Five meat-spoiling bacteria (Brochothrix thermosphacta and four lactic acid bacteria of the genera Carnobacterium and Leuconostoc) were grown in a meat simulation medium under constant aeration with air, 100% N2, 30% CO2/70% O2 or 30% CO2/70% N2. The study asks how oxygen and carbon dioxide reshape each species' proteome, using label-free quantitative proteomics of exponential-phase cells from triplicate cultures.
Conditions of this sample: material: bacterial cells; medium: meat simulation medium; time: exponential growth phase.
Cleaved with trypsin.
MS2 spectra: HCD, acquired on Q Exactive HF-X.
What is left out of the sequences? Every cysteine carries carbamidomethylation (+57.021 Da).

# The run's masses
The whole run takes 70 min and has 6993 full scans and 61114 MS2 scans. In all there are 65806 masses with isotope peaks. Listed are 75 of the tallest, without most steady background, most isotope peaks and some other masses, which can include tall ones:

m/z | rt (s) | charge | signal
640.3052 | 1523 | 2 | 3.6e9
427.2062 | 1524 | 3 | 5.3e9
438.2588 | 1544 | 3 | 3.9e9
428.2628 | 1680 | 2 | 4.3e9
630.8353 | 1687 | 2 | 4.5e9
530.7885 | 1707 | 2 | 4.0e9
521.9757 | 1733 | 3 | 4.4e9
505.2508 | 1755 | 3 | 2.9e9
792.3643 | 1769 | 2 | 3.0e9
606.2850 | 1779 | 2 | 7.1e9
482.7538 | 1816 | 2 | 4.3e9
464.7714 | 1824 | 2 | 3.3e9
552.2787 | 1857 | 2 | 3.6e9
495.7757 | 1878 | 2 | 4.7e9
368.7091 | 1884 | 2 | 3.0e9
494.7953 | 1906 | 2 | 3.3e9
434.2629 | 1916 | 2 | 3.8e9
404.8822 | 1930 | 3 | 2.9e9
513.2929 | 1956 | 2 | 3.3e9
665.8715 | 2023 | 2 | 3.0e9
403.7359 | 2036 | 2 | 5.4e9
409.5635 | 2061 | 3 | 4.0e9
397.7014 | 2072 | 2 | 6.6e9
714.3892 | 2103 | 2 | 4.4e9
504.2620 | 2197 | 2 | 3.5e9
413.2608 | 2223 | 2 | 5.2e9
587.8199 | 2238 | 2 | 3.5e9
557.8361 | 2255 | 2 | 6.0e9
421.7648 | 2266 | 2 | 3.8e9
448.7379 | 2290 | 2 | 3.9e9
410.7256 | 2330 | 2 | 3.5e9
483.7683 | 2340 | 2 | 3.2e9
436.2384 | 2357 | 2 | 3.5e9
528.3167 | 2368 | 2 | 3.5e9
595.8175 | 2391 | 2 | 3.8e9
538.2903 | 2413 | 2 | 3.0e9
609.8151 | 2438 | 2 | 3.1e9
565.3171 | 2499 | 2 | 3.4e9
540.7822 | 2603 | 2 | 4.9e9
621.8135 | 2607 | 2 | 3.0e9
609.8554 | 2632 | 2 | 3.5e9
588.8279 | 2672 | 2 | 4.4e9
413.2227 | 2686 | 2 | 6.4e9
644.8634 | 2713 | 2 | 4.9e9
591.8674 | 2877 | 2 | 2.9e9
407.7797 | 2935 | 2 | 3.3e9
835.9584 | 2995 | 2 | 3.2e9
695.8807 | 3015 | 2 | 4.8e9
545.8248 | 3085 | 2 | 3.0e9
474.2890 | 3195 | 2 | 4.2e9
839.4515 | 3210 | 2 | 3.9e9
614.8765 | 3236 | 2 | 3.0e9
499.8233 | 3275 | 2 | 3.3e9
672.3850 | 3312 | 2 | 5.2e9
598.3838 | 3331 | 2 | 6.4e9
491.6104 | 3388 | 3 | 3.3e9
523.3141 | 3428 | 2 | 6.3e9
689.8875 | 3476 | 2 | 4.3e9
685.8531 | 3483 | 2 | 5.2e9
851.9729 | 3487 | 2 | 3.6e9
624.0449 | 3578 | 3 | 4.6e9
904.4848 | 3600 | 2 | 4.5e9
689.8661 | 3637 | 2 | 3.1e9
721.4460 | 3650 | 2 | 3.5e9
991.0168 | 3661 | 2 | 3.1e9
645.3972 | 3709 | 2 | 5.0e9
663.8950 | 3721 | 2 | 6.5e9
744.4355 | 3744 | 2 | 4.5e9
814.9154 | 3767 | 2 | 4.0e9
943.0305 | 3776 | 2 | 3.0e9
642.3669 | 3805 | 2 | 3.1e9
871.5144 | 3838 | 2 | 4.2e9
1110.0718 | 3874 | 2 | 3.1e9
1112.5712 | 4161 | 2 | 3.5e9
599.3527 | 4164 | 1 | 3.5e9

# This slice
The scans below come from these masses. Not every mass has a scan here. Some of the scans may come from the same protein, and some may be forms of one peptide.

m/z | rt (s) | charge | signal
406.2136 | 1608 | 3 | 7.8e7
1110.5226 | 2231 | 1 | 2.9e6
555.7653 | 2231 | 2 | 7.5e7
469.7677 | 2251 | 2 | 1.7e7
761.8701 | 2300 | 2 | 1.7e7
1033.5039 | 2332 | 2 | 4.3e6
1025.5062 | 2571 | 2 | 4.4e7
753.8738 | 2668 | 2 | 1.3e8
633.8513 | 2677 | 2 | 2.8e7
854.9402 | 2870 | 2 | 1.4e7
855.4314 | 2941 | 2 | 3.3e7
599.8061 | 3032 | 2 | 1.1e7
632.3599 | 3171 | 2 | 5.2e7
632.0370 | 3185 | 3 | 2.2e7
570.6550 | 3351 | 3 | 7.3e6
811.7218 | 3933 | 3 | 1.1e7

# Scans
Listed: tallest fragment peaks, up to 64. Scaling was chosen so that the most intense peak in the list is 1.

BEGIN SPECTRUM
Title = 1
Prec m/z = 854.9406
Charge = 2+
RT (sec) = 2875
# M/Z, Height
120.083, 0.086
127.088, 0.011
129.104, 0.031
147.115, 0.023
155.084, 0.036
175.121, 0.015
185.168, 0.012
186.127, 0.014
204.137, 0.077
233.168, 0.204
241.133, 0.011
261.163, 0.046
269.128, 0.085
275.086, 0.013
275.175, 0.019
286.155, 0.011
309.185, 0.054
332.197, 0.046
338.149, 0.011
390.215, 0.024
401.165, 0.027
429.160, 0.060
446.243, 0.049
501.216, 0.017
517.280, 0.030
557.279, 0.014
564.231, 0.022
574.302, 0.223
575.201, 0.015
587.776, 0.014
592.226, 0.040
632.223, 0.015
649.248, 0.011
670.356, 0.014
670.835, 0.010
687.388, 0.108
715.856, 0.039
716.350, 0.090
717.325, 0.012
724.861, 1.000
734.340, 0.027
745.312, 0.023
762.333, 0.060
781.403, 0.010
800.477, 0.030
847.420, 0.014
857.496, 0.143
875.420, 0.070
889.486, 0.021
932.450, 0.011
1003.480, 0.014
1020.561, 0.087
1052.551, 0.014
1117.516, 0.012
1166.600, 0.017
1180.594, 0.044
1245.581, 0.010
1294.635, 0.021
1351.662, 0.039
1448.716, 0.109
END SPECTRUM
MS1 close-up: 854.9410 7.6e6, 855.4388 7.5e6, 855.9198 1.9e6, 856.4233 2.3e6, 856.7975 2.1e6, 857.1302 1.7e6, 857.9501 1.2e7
Assignments: 120.083 = imm. F; 127.088 = PG-CO internal; 129.104 = y1-H2O; 147.115 = y1; 155.084 = PG internal; 186.127 = y2-H2O; 204.137 = y2; 233.168 = a2; 261.163 = b2; 269.128 = PGN internal; 275.086 = NC internal; 275.175 = y3; 332.197 = y4; 429.160 = PGNC internal; 446.243 = y5; 517.280 = y6; 557.279 = y7-NH3; 574.302 = y7; 592.226 = PGNCY internal; 649.248 = PGNCYG internal; 670.356 = y8-NH3; 687.388 = y8; 716.350 = y15-NH3++; 724.861 = y15++; 781.403 = y16++; 800.477 = y9; 857.496 = y10; 1020.561 = y11; 1180.594 = y12; 1294.635 = y13; 1351.662 = y14; 1448.716 = y15
Candidate: FIPGNCYGLIGANGAGK
Certainty: 99%
Protein: ABC-F family ATPase (CKN69_04110, A0A2R7ZUQ6)

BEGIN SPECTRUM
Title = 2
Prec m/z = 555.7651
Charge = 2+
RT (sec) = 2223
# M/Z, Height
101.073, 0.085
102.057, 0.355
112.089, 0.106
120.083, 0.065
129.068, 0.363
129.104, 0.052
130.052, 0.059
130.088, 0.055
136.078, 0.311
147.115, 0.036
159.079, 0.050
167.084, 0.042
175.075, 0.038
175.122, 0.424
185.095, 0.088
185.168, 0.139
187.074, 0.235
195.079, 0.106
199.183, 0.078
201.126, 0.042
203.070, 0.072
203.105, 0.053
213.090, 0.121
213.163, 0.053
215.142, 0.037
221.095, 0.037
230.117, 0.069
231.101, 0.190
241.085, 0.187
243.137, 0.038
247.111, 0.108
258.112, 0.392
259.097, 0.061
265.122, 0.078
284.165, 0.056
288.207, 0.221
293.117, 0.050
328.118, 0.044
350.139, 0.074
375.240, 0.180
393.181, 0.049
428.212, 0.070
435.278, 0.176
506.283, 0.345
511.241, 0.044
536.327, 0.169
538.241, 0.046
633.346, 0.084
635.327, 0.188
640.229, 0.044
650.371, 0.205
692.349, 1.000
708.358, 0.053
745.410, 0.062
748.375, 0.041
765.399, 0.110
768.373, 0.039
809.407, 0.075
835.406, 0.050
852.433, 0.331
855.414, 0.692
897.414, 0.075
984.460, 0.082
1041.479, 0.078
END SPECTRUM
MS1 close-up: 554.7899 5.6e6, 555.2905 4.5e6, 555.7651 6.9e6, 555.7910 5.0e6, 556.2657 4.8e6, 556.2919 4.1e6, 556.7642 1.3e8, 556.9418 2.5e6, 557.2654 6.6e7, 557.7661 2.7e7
Assignments: 102.057 = a1; 112.089 = imm. R-NH3; 120.083 = imm. F; 175.122 = y1; 231.101 = a2; 241.085 = b2-H2O; 259.097 = b2; 288.207 = y2; 328.118 = b3-H2O; 435.278 = y3; 536.327 = y4; 633.346 = y5-NH3; 650.371 = y5; 748.375 = y6-NH3; 765.399 = y6; 835.406 = y7-NH3; 852.433 = y7
Candidate: EESDNTFLR
Certainty: 99%
Protein: ABC-F family ATPase (CKN69_04110, A0A2R7ZUQ6)
Apparently also in the isolation window: AGEYGEMSIR (2+), giving 129.068 = b2; 258.112 = b3; 375.240 = y3; 506.283 = y4; 635.327 = y5; 692.349 = y6; 855.414 = y7; 984.460 = y8; 1041.479 = y9

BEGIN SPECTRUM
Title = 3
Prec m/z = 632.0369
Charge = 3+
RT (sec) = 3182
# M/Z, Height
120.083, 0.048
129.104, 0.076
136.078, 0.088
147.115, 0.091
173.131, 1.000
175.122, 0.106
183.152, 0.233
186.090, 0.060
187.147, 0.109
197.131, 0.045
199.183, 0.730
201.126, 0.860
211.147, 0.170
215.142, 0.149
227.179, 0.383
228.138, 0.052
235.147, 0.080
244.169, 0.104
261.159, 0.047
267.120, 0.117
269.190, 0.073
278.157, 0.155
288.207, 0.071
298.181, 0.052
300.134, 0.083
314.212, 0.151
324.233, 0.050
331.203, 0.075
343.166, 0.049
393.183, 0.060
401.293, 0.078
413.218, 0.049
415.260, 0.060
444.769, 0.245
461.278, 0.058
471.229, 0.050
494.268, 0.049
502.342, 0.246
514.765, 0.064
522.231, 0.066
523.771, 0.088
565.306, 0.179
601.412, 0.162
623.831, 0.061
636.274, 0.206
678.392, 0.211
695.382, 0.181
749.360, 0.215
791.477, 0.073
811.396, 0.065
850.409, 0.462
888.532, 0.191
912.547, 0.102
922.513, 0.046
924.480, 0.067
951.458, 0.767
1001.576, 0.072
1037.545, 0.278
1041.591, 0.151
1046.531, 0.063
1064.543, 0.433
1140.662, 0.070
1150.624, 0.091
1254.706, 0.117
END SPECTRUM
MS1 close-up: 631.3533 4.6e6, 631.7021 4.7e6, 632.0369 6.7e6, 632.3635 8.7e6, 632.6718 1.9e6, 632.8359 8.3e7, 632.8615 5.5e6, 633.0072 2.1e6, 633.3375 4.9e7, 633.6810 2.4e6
Assignments: 120.083 = imm. F; 129.104 = y1-H2O; 147.115 = y1; 187.147 = a2; 197.131 = b2-H2O; 215.142 = b2; 261.159 = y2; 461.278 = y4; 695.382 = y6; 922.513 = y8; 1037.545 = y9; 1150.624 = y10
Candidate: TIDGIKILDNISFSLNK with an M+3 precursor
Certainty: 90%
Protein: ABC-F family ATPase (CKN69_04110, A0A2R7ZUQ6)

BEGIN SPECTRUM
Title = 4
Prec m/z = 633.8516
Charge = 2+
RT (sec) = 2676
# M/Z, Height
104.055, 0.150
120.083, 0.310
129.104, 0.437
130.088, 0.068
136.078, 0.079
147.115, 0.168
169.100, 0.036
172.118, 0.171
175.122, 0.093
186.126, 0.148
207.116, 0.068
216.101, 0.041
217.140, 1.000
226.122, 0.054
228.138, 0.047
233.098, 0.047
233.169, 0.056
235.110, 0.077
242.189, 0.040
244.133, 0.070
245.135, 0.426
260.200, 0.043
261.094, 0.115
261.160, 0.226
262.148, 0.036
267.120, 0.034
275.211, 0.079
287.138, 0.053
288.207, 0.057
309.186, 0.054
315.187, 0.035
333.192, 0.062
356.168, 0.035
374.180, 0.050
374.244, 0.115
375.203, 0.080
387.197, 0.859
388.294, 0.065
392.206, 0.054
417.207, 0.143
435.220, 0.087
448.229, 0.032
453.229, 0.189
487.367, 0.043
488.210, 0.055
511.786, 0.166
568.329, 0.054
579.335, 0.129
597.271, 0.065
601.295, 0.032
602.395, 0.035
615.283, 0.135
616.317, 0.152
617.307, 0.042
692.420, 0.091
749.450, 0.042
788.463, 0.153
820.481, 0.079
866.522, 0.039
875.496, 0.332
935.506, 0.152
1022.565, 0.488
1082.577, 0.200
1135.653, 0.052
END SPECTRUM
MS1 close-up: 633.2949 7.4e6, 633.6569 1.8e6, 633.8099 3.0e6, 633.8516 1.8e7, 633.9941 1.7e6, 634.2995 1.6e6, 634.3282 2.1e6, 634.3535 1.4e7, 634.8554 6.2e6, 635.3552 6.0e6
Assignments: 104.055 = imm. M; 120.083 = imm. F; 129.104 = y1-H2O; 130.088 = y1-NH3; 147.115 = y1; 207.116 = FS-CO internal; 217.140 = a2; 235.110 = FS internal; 242.189 = LK internal; 245.135 = b2; 275.211 = y2; 388.294 = y3; 392.206 = b3; 487.367 = y4; 511.786 = y9++; 568.329 = y10++; 602.395 = y5; 788.463 = y7; 875.496 = y8; 1022.565 = y9; 1135.653 = y10
Candidate: MLFSGEDVLKK
Certainty: 99%
Protein: ABC-F family ATPase (CKN69_04110, A0A2R7ZUQ6)
Apparently also in the isolation window: GKFDQISFAVR (2+), giving 175.122 = y1; 186.126 = b2; 448.229 = b4; 579.335 = y5; 692.420 = y6; 820.481 = y7; 935.506 = y8; 1082.577 = y9

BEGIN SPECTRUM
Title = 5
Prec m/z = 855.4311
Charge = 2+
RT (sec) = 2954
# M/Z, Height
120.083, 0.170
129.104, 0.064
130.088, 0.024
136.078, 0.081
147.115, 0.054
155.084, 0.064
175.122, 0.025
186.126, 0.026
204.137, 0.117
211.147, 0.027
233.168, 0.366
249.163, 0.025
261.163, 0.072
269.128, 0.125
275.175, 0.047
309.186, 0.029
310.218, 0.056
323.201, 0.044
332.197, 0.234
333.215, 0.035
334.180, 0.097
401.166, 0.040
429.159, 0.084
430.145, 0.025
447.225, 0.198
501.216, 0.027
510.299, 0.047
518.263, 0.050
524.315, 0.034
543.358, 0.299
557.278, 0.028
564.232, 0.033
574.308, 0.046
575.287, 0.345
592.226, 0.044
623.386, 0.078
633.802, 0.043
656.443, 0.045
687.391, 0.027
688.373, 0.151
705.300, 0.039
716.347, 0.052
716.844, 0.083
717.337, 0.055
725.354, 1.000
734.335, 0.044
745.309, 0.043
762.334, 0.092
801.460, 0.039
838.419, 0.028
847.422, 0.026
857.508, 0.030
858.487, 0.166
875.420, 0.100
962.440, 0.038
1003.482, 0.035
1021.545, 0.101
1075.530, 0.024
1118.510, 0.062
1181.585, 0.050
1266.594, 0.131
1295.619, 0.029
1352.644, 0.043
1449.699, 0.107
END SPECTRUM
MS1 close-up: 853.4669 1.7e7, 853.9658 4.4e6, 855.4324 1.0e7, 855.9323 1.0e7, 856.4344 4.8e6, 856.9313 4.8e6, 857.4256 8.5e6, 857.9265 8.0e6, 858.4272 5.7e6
Relative to scan 1, this peptide measures about 0.98 Da heavier. Recurring here: that scan's b2, y1, y2, y3 and y4. Shifted by that mass: that scan's y5 to 447.225, y6 to 518.263, y7 to 575.287, y8 to 688.373, y9 to 801.460.
Assignments: 120.083 = imm. F; 129.104 = y1-H2O; 130.088 = y1-NH3; 136.078 = imm. Y; 147.115 = y1; 155.084 = PG internal; 186.126 = y2-H2O; 204.137 = y2; 211.147 = IP internal; 233.168 = a2; 261.163 = b2; 269.128 = PGN internal; 275.175 = y3; 332.197 = y4; 334.180 = YGL internal; 429.159 = PGNC internal; 447.225 = y5; 518.263 = y6; 575.287 = y7; 592.226 = PGNCY internal; 688.373 = y8; 716.844 = y15-NH3++; 725.354 = y15++; 801.460 = y9; 858.487 = y10; 1021.545 = y11; 1181.585 = y12; 1295.619 = y13; 1352.644 = y14; 1449.699 = y15
Candidate: FIPGNCYGLIGAN[Deamidated]GAGK
Certainty: 99%
Protein: ABC-F family ATPase (CKN69_04110, A0A2R7ZUQ6)

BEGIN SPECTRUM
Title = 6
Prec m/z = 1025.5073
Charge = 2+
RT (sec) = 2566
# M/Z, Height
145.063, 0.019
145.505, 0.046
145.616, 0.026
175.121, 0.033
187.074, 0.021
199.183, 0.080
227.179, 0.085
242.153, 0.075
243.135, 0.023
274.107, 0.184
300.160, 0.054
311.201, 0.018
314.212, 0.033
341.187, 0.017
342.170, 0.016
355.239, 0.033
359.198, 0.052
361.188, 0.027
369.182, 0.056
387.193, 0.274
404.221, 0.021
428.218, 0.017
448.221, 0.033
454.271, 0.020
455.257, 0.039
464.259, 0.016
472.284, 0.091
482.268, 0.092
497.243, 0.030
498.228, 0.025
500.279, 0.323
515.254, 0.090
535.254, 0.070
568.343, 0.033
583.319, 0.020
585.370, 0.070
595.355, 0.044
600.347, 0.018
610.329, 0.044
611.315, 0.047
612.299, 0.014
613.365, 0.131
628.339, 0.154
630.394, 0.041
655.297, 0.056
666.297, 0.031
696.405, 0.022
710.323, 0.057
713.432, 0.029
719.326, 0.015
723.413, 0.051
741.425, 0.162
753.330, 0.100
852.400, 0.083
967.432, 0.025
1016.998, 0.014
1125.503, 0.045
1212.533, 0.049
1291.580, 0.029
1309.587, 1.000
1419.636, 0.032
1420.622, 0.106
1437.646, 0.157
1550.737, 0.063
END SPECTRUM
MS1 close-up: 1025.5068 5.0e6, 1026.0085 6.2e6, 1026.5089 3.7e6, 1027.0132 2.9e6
Assignments: 145.063 = SG internal; 175.121 = y1; 187.074 = GE internal; 199.183 = a2; 227.179 = b2; 242.153 = IQ internal; 243.135 = EI internal; 274.107 = SGE internal; 300.160 = GEI internal; 314.212 = b3; 361.188 = y3; 387.193 = LSGE internal; 428.218 = GEIQ internal; 448.221 = y4; 472.284 = a5; 482.268 = b5-H2O; 500.279 = b5; 535.254 = y5; 585.370 = a6; 595.355 = b6-H2O; 613.365 = b6; 655.297 = y13++; 666.297 = y6; 710.323 = y14-H2O++; 713.432 = a7; 719.326 = y14++; 723.413 = b7-H2O; 741.425 = b7; 753.330 = y7; 852.400 = y8; 967.432 = y9; 1016.998 = parent-NH3++; 1125.503 = y11; 1212.533 = y12; 1291.580 = y13-H2O; 1309.587 = y13; 1419.636 = y14-H2O; 1420.622 = y14-NH3; 1437.646 = y14; 1550.737 = y15
Candidate: ILSGEIQPSTGDVSMSSGER
Certainty: 99%
Protein: ABC-F family ATPase (CKN69_04110, A0A2R7ZUQ6)

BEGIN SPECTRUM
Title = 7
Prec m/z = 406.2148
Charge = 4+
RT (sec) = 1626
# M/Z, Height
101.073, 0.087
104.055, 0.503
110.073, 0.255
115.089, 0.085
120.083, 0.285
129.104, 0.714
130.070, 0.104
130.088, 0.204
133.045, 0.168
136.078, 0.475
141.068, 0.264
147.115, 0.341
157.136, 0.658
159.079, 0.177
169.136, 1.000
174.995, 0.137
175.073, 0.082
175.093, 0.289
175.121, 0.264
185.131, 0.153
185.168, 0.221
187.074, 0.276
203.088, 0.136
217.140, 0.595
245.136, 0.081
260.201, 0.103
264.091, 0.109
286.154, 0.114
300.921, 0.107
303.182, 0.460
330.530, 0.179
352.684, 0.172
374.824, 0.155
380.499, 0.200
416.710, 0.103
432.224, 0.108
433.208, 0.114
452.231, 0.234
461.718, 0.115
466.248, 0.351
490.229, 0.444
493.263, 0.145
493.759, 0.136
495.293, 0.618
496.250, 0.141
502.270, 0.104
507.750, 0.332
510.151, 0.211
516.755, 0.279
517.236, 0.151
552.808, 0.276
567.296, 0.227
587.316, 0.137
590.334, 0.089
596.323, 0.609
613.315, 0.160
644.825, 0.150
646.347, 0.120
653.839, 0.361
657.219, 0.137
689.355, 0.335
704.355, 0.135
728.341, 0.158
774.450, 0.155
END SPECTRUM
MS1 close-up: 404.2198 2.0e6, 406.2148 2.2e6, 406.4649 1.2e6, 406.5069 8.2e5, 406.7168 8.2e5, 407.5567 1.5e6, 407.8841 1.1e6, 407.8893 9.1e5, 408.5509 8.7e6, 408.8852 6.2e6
Assignments: 101.073 = imm. Q; 104.055 = imm. M; 129.104 = y1-H2O; 130.088 = y1-NH3; 147.115 = y1; 217.140 = a2; 245.136 = b2; 260.201 = y2; 330.530 = y8+++; 495.293 = y8++; 552.808 = y9++; 587.316 = y10-H2O++; 596.323 = y10++; 644.825 = y11-H2O++; 646.347 = y5; 653.839 = y11++; 689.355 = y12++; 774.450 = y6
Candidate: LMADSN[Deamidated]SKKEEQIK
Certainty: 99%
Protein: ABC-F family ATPase (CKN69_04110, A0A2R7ZUQ6)

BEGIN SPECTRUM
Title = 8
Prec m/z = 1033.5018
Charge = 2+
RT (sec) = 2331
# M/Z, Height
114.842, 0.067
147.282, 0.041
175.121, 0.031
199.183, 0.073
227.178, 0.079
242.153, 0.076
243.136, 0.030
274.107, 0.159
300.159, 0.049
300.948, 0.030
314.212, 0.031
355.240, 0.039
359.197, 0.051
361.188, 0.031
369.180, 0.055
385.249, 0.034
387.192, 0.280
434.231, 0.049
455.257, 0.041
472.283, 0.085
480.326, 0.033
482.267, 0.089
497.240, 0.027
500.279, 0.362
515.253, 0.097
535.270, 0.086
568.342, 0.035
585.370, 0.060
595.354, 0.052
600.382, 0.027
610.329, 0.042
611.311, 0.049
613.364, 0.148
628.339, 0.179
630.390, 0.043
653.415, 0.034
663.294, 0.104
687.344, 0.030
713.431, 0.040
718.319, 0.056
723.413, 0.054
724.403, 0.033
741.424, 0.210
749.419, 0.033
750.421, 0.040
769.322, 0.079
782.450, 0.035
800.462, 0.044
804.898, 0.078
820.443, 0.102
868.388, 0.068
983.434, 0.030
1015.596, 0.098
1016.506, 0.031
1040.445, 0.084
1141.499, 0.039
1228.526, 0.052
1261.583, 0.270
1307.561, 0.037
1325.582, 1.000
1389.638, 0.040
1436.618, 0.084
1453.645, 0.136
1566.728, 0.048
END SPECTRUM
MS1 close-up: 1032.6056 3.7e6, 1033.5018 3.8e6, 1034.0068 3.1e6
Compared with scan 6, the neutral mass is about 15.99 Da heavier. Shared peaks include scan 6's b2, b3, b5, b6, b7, y1 and y3. Shifted by that mass: scan 6's y7 to 769.322, y8 to 868.388, y11 to 1141.499, y12 to 1228.526, y13 to 1325.582.
Assignments: 175.121 = y1; 199.183 = a2; 227.178 = b2; 242.153 = IQ internal; 243.136 = EI internal; 274.107 = SGE internal; 300.159 = GEI internal; 314.212 = b3; 361.188 = y3; 387.192 = LSGE internal; 472.283 = a5; 482.267 = b5-H2O; 500.279 = b5; 585.370 = a6; 595.354 = b6-H2O; 613.364 = b6; 663.294 = y13++; 713.431 = a7; 718.319 = y14-H2O++; 723.413 = b7-H2O; 724.403 = b7-NH3; 741.424 = b7; 769.322 = y7; 868.388 = y8; 1040.445 = y10; 1141.499 = y11; 1228.526 = y12; 1261.583 = y13-CH4SO; 1307.561 = y13-H2O; 1325.582 = y13; 1389.638 = y14-CH4SO; 1436.618 = y14-NH3; 1453.645 = y14; 1566.728 = y15
Candidate: ILSGEIQPSTGDVSM[Oxidation]SSGER
Certainty: 99%
Protein: ABC-F family ATPase (CKN69_04110, A0A2R7ZUQ6)

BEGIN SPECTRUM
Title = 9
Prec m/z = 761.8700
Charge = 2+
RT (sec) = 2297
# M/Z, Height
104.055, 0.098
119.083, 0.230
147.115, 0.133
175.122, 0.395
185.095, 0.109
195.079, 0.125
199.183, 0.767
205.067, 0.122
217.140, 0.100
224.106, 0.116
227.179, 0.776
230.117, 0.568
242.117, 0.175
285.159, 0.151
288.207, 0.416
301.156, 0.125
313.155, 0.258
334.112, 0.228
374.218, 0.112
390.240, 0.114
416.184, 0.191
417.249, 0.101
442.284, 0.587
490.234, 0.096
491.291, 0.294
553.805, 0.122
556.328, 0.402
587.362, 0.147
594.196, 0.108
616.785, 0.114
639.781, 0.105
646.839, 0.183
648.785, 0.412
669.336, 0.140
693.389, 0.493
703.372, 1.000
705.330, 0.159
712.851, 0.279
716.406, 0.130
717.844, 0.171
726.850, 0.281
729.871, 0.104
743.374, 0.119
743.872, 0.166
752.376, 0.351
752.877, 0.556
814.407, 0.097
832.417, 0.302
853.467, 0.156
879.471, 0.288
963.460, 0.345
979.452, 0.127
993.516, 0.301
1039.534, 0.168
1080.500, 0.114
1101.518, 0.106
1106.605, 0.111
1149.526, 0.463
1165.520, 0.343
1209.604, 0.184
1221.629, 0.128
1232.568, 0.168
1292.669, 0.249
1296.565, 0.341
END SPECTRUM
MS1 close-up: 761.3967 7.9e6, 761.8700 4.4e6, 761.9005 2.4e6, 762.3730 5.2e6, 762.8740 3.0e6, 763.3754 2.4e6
Assignments: 104.055 = imm. M; 147.115 = y1; 199.183 = a2; 227.179 = b2; 334.112 = M[Oxidation]GE internal; 374.218 = b3; 390.240 = y4; 491.291 = y5; 616.785 = y12-CH4SO++; 639.781 = y12-H2O++; 648.785 = y12++; 703.372 = y7; 705.330 = y13++; 729.871 = parent-CH4SO++; 814.407 = y8-H2O; 832.417 = y8; 963.460 = y9; 1149.526 = y11; 1232.568 = y12-CH4SO; 1296.565 = y12
Candidate: ILM[Oxidation]GEMEPDTGSVK
Certainty: 98%
Protein: ABC-F family ATPase (CKN69_04110, A0A2R7ZUQ6)
Apparently also in the isolation window: TQADLNWHNPAVR (2+), giving 175.122 = y1; 230.117 = b2; 301.156 = b3; 416.184 = b4; 442.284 = y4; 556.328 = y5; 693.389 = y6; 879.471 = y7; 993.516 = y8; 1080.500 = b9; 1106.605 = y9; 1221.629 = y10; 1292.669 = y11

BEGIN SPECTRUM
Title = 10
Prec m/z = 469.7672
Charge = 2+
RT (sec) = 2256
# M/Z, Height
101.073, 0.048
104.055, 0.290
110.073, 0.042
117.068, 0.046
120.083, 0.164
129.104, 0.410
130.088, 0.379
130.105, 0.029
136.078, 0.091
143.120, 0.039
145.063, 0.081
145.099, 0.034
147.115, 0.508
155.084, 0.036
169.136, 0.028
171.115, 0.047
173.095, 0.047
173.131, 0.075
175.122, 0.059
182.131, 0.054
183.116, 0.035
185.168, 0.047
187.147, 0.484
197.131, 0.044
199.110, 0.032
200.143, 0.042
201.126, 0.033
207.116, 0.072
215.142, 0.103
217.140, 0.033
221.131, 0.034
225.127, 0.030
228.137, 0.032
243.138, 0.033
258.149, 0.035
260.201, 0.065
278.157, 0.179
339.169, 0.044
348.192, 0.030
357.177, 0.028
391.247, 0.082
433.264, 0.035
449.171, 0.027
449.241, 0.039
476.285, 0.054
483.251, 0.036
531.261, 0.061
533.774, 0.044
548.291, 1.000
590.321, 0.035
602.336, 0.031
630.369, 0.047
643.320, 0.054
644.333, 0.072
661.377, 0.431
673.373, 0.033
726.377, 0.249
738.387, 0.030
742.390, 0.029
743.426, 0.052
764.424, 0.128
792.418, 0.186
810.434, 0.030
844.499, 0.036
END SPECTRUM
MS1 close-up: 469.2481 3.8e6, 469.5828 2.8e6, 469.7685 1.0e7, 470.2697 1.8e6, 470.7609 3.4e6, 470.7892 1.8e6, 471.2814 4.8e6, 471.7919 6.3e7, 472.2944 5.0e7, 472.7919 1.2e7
Assignments: 104.055 = imm. M; 129.104 = y1-H2O; 130.088 = y1-NH3; 136.078 = imm. Y; 147.115 = y1; 278.157 = y2; 391.247 = y3; 433.264 = b3; 531.261 = b4-NH3; 548.291 = b4; 661.377 = b5; 764.424 = a6; 792.418 = b6
Candidate: RLYDIMK
Certainty: 90%
Protein: ABC-F family ATPase (CKN69_04110, A0A2R7ZUQ6)

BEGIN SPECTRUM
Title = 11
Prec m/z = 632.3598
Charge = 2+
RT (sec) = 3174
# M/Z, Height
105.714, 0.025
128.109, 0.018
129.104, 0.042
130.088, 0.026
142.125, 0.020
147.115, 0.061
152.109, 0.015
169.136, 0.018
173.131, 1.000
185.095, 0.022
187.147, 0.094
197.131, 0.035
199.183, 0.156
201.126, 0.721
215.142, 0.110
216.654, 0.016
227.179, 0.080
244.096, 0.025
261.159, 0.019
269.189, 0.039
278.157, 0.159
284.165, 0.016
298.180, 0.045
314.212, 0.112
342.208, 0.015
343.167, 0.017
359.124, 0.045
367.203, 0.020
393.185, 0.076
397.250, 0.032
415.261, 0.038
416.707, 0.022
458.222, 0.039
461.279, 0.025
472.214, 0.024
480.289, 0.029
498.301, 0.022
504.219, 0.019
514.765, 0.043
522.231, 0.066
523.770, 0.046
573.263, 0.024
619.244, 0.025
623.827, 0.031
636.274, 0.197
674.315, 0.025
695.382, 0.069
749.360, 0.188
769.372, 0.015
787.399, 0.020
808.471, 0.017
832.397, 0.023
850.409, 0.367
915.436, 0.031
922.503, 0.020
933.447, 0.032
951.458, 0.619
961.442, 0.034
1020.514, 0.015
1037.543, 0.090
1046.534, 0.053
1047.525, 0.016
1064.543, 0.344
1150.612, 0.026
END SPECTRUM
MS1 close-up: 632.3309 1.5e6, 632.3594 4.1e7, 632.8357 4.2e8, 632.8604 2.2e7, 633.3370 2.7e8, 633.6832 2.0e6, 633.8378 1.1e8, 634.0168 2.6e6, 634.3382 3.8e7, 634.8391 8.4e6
Assignments: 129.104 = y1-H2O; 130.088 = y1-NH3; 147.115 = y1; 199.183 = a2; 227.179 = b2; 261.159 = y2; 314.212 = a3; 342.208 = b3; 461.279 = y4; 695.382 = y6; 808.471 = y7; 922.503 = y8; 1020.514 = y9-NH3; 1037.543 = y9
Candidate: ILDNISFSLNK
Certainty: 90%
Protein: ABC-F family ATPase (CKN69_04110, A0A2R7ZUQ6)
Apparently also in the isolation window: SLLTTLNEDMK (2+), giving 201.126 = b2; 278.157 = y2; 393.185 = y3; 415.261 = b4; 522.231 = y4; 636.274 = y5; 749.360 = y6; 850.409 = y7; 951.458 = y8; 1064.543 = y9

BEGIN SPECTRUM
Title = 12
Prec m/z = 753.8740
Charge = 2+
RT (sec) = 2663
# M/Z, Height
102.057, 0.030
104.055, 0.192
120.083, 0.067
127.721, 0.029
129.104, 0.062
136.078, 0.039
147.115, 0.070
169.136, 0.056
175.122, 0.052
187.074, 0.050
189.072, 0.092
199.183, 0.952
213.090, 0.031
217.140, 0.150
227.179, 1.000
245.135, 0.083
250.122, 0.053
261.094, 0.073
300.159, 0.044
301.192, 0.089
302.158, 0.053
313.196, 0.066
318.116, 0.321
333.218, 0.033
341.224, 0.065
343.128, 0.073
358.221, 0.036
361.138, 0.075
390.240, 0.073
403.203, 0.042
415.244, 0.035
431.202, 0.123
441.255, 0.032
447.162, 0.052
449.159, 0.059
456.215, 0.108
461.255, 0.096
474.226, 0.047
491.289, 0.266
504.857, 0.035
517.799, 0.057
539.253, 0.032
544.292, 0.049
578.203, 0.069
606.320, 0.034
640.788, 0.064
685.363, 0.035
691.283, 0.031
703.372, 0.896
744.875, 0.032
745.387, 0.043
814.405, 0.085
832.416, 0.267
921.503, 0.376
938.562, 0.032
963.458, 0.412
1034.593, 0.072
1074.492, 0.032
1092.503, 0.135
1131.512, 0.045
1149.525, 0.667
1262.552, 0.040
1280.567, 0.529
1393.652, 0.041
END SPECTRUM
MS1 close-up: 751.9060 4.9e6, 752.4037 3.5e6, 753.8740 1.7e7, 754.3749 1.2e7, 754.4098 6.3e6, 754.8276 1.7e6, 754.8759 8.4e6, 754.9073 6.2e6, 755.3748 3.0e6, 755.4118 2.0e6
Compared with scan 9, this peptide measures about 15.99 Da lighter. Shared peaks include that scan's b2, y1, y4, y5, y7, y8, y9 and y11. Shifted by that mass, divided by the ion's charge: that scan's b3 to 358.221, y12 to 1280.567, y12++ to 640.788.
Assignments: 102.057 = imm. E; 104.055 = imm. M; 129.104 = y1-H2O; 147.115 = y1; 187.074 = GE internal; 189.072 = MG internal; 199.183 = a2; 213.090 = PD internal; 217.140 = LM-CO internal; 227.179 = b2; 245.135 = LM internal; 261.094 = EM internal; 302.158 = LMG internal; 318.116 = MGE internal; 333.218 = y3; 358.221 = b3; 361.138 = DTGS internal; 390.240 = y4; 415.244 = b4; 431.202 = LMGE internal; 447.162 = GEME internal; 449.159 = MGEM internal; 491.289 = y5; 544.292 = b5; 606.320 = y6; 640.788 = y12++; 685.363 = y7-H2O; 703.372 = y7; 744.875 = parent-H2O++; 814.405 = y8-H2O; 832.416 = y8; 963.458 = y9; 1074.492 = y10-H2O; 1092.503 = y10; 1131.512 = y11-H2O; 1149.525 = y11; 1262.552 = y12-H2O; 1280.567 = y12; 1393.652 = y13
Candidate: ILMGEMEPDTGSVK
Certainty: 99%
Protein: ABC-F family ATPase (CKN69_04110, A0A2R7ZUQ6)

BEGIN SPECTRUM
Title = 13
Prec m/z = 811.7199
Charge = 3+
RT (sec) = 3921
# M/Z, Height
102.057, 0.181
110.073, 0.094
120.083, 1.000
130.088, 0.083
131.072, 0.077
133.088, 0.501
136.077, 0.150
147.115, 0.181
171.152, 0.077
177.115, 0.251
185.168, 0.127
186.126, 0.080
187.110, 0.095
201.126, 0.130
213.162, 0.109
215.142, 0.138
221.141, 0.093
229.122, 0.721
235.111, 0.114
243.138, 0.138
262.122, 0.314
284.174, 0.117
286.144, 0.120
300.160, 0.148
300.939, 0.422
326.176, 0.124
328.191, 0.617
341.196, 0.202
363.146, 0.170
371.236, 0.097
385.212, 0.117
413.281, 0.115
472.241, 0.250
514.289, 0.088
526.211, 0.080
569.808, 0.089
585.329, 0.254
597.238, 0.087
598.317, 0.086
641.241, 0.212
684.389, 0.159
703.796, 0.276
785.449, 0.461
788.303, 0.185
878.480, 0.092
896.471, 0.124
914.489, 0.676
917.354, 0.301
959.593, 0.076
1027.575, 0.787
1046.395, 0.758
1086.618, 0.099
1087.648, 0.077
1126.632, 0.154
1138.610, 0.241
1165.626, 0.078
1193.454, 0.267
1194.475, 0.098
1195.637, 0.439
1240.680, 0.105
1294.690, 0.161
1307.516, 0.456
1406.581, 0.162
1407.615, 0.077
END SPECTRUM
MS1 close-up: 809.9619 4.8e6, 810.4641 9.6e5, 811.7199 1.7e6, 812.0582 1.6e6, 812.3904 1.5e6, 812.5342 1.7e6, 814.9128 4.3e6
Assignments: 102.057 = imm. E; 110.073 = imm. H; 120.083 = imm. F; 130.088 = y1-NH3; 136.077 = imm. Y; 147.115 = y1; 185.168 = VL-CO internal; 201.126 = TV internal; 213.162 = VL internal; 215.142 = LE-CO internal; 243.138 = LE internal; 262.122 = FN internal; 284.174 = y2; 341.196 = y3; 363.146 = b3; 472.241 = y4; 514.289 = y9++; 526.211 = b4; 585.329 = y5; 597.238 = b9++; 641.241 = b5; 684.389 = y6; 703.796 = b11++; 785.449 = y7; 788.303 = b6; 896.471 = y8-H2O; 914.489 = y8; 917.354 = b7; 1027.575 = y9; 1046.395 = b8; 1126.632 = y10; 1193.454 = b9; 1240.680 = y11; 1307.516 = b10; 1406.581 = b11
Candidate: [Gln->pyro-Glu]-QNHYDFEEFNVLETVIMGHK
Certainty: 99%
Protein: ABC-F family ATPase (CKN69_04110, A0A2R7ZUQ6)

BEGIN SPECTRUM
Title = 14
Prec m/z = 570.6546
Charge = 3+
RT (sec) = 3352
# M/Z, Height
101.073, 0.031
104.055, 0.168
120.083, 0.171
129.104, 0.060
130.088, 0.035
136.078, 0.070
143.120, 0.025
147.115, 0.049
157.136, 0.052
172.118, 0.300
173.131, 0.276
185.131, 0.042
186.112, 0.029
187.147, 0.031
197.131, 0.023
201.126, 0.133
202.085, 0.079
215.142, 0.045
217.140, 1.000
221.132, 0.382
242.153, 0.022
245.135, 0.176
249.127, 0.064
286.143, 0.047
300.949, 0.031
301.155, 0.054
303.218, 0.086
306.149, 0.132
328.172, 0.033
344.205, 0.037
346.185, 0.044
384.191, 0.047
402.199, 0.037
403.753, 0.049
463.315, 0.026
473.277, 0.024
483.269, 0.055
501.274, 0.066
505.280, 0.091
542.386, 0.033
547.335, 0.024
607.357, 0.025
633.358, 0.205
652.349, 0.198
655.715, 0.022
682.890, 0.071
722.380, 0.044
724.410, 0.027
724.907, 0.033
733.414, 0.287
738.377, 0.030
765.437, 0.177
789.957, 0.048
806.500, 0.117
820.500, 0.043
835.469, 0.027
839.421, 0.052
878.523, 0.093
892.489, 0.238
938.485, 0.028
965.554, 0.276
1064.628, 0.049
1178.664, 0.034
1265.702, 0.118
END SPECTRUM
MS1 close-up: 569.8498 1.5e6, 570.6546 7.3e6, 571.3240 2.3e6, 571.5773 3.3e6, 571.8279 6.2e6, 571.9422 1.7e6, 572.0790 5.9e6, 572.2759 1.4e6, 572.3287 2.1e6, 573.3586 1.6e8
Assignments: 104.055 = imm. M; 120.083 = imm. F; 129.104 = y1-H2O; 130.088 = y1-NH3; 147.115 = y1; 173.131 = TV-CO internal; 187.147 = IT-CO internal; 197.131 = IT-H2O internal; 201.126 = TV internal; 202.085 = SN internal; 215.142 = IT internal; 217.140 = a2; 245.135 = b2; 301.155 = VSN internal; 303.218 = y2; 328.172 = b3-H2O; 346.185 = b3; 505.280 = y4; 633.358 = y11++; 652.349 = y5; 682.890 = y12++; 724.410 = y13-H2O++; 724.907 = y13-NH3++; 733.414 = y13++; 765.437 = y6; 789.957 = y14++; 878.523 = y7; 965.554 = y8; 1064.628 = y9; 1178.664 = y10; 1265.702 = y11
Candidate: MITVSNVSLLFSDRK
Certainty: 99%
Protein: ABC-F family ATPase (CKN69_04110, A0A2R7ZUQ6)

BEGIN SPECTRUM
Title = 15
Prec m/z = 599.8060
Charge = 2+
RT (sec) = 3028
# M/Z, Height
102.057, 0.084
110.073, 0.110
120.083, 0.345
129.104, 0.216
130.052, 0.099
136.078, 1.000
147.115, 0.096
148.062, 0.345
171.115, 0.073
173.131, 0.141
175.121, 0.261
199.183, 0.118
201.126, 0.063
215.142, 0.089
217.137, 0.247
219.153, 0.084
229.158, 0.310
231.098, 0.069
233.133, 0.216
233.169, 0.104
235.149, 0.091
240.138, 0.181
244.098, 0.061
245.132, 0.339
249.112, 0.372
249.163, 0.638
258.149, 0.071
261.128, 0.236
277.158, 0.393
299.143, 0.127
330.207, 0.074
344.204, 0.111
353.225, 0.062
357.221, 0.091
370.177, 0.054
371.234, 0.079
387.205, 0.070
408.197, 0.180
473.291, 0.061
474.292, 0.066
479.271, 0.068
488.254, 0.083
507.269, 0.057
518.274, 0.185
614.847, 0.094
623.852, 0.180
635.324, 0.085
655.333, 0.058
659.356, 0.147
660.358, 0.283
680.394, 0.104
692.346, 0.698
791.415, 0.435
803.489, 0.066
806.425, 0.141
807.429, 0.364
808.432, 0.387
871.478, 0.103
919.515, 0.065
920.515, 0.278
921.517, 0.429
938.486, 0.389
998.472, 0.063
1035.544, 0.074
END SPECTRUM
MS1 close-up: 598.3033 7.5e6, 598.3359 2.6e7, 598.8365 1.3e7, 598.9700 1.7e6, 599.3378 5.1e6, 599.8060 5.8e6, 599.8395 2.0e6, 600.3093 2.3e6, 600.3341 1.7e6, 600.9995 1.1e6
Assignments: 120.083 = imm. F; 136.078 = imm. Y; 175.121 = y1; 233.133 = a2; 261.128 = b2; 344.204 = PFV internal; 370.177 = y3-NH3; 387.205 = y3; 408.197 = b3; 479.271 = a4; 488.254 = y4; 507.269 = b4; 518.274 = y9++; 635.324 = y5; 692.346 = y6; 791.415 = y7; 938.486 = y8; 1035.544 = y9
Candidate: YPFVGFTPDR
Certainty: 99%
Protein: ABC-F family ATPase (CKN69_04110, A0A2R7ZUQ6)

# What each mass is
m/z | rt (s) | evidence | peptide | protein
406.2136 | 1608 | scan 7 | LMADSN[Deamidated]SKKEEQIK | ABC-F family ATPase (A0A2R7ZUQ6)
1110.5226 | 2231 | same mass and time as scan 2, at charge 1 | EESDNTFLR | ABC-F family ATPase (A0A2R7ZUQ6)
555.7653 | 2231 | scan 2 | EESDNTFLR | ABC-F family ATPase (A0A2R7ZUQ6)
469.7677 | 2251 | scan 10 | RLYDIMK | ABC-F family ATPase (A0A2R7ZUQ6)
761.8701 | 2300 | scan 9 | ILM[Oxidation]GEMEPDTGSVK | ABC-F family ATPase (A0A2R7ZUQ6)
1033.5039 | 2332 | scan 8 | ILSGEIQPSTGDVSM[Oxidation]SSGER | ABC-F family ATPase (A0A2R7ZUQ6)
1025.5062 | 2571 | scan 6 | ILSGEIQPSTGDVSMSSGER | ABC-F family ATPase (A0A2R7ZUQ6)
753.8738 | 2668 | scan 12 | ILMGEMEPDTGSVK | ABC-F family ATPase (A0A2R7ZUQ6)
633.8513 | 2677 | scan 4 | MLFSGEDVLKK | ABC-F family ATPase (A0A2R7ZUQ6)
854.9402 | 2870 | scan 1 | FIPGNCYGLIGANGAGK | ABC-F family ATPase (A0A2R7ZUQ6)
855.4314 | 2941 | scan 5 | FIPGNCYGLIGAN[Deamidated]GAGK | ABC-F family ATPase (A0A2R7ZUQ6)
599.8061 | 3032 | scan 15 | YPFVGFTPDR | ABC-F family ATPase (A0A2R7ZUQ6)
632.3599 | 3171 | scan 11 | ILDNISFSLNK | ABC-F family ATPase (A0A2R7ZUQ6)
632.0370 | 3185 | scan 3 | TIDGIKILDNISFSLNK with an M+3 precursor | ABC-F family ATPase (A0A2R7ZUQ6)
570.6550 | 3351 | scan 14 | MITVSNVSLLFSDRK | ABC-F family ATPase (A0A2R7ZUQ6)
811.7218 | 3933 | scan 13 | [Gln->pyro-Glu]-QNHYDFEEFNVLETVIMGHK | ABC-F family ATPase (A0A2R7ZUQ6)

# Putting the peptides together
- Scans 1, 2, 3, 4, 5, 6, 7, 8, 9, 10, 11, 12, 13, 14 and 15: 12 peptides of ABC-F family ATPase (CKN69_04110, A0A2R7ZUQ6). These scans cover residues 1-15, 24-40, 46-65, 71-97, 250-263, 304-313, 328-344, 364-377, 413-421 and 427-437 of its 542 residues.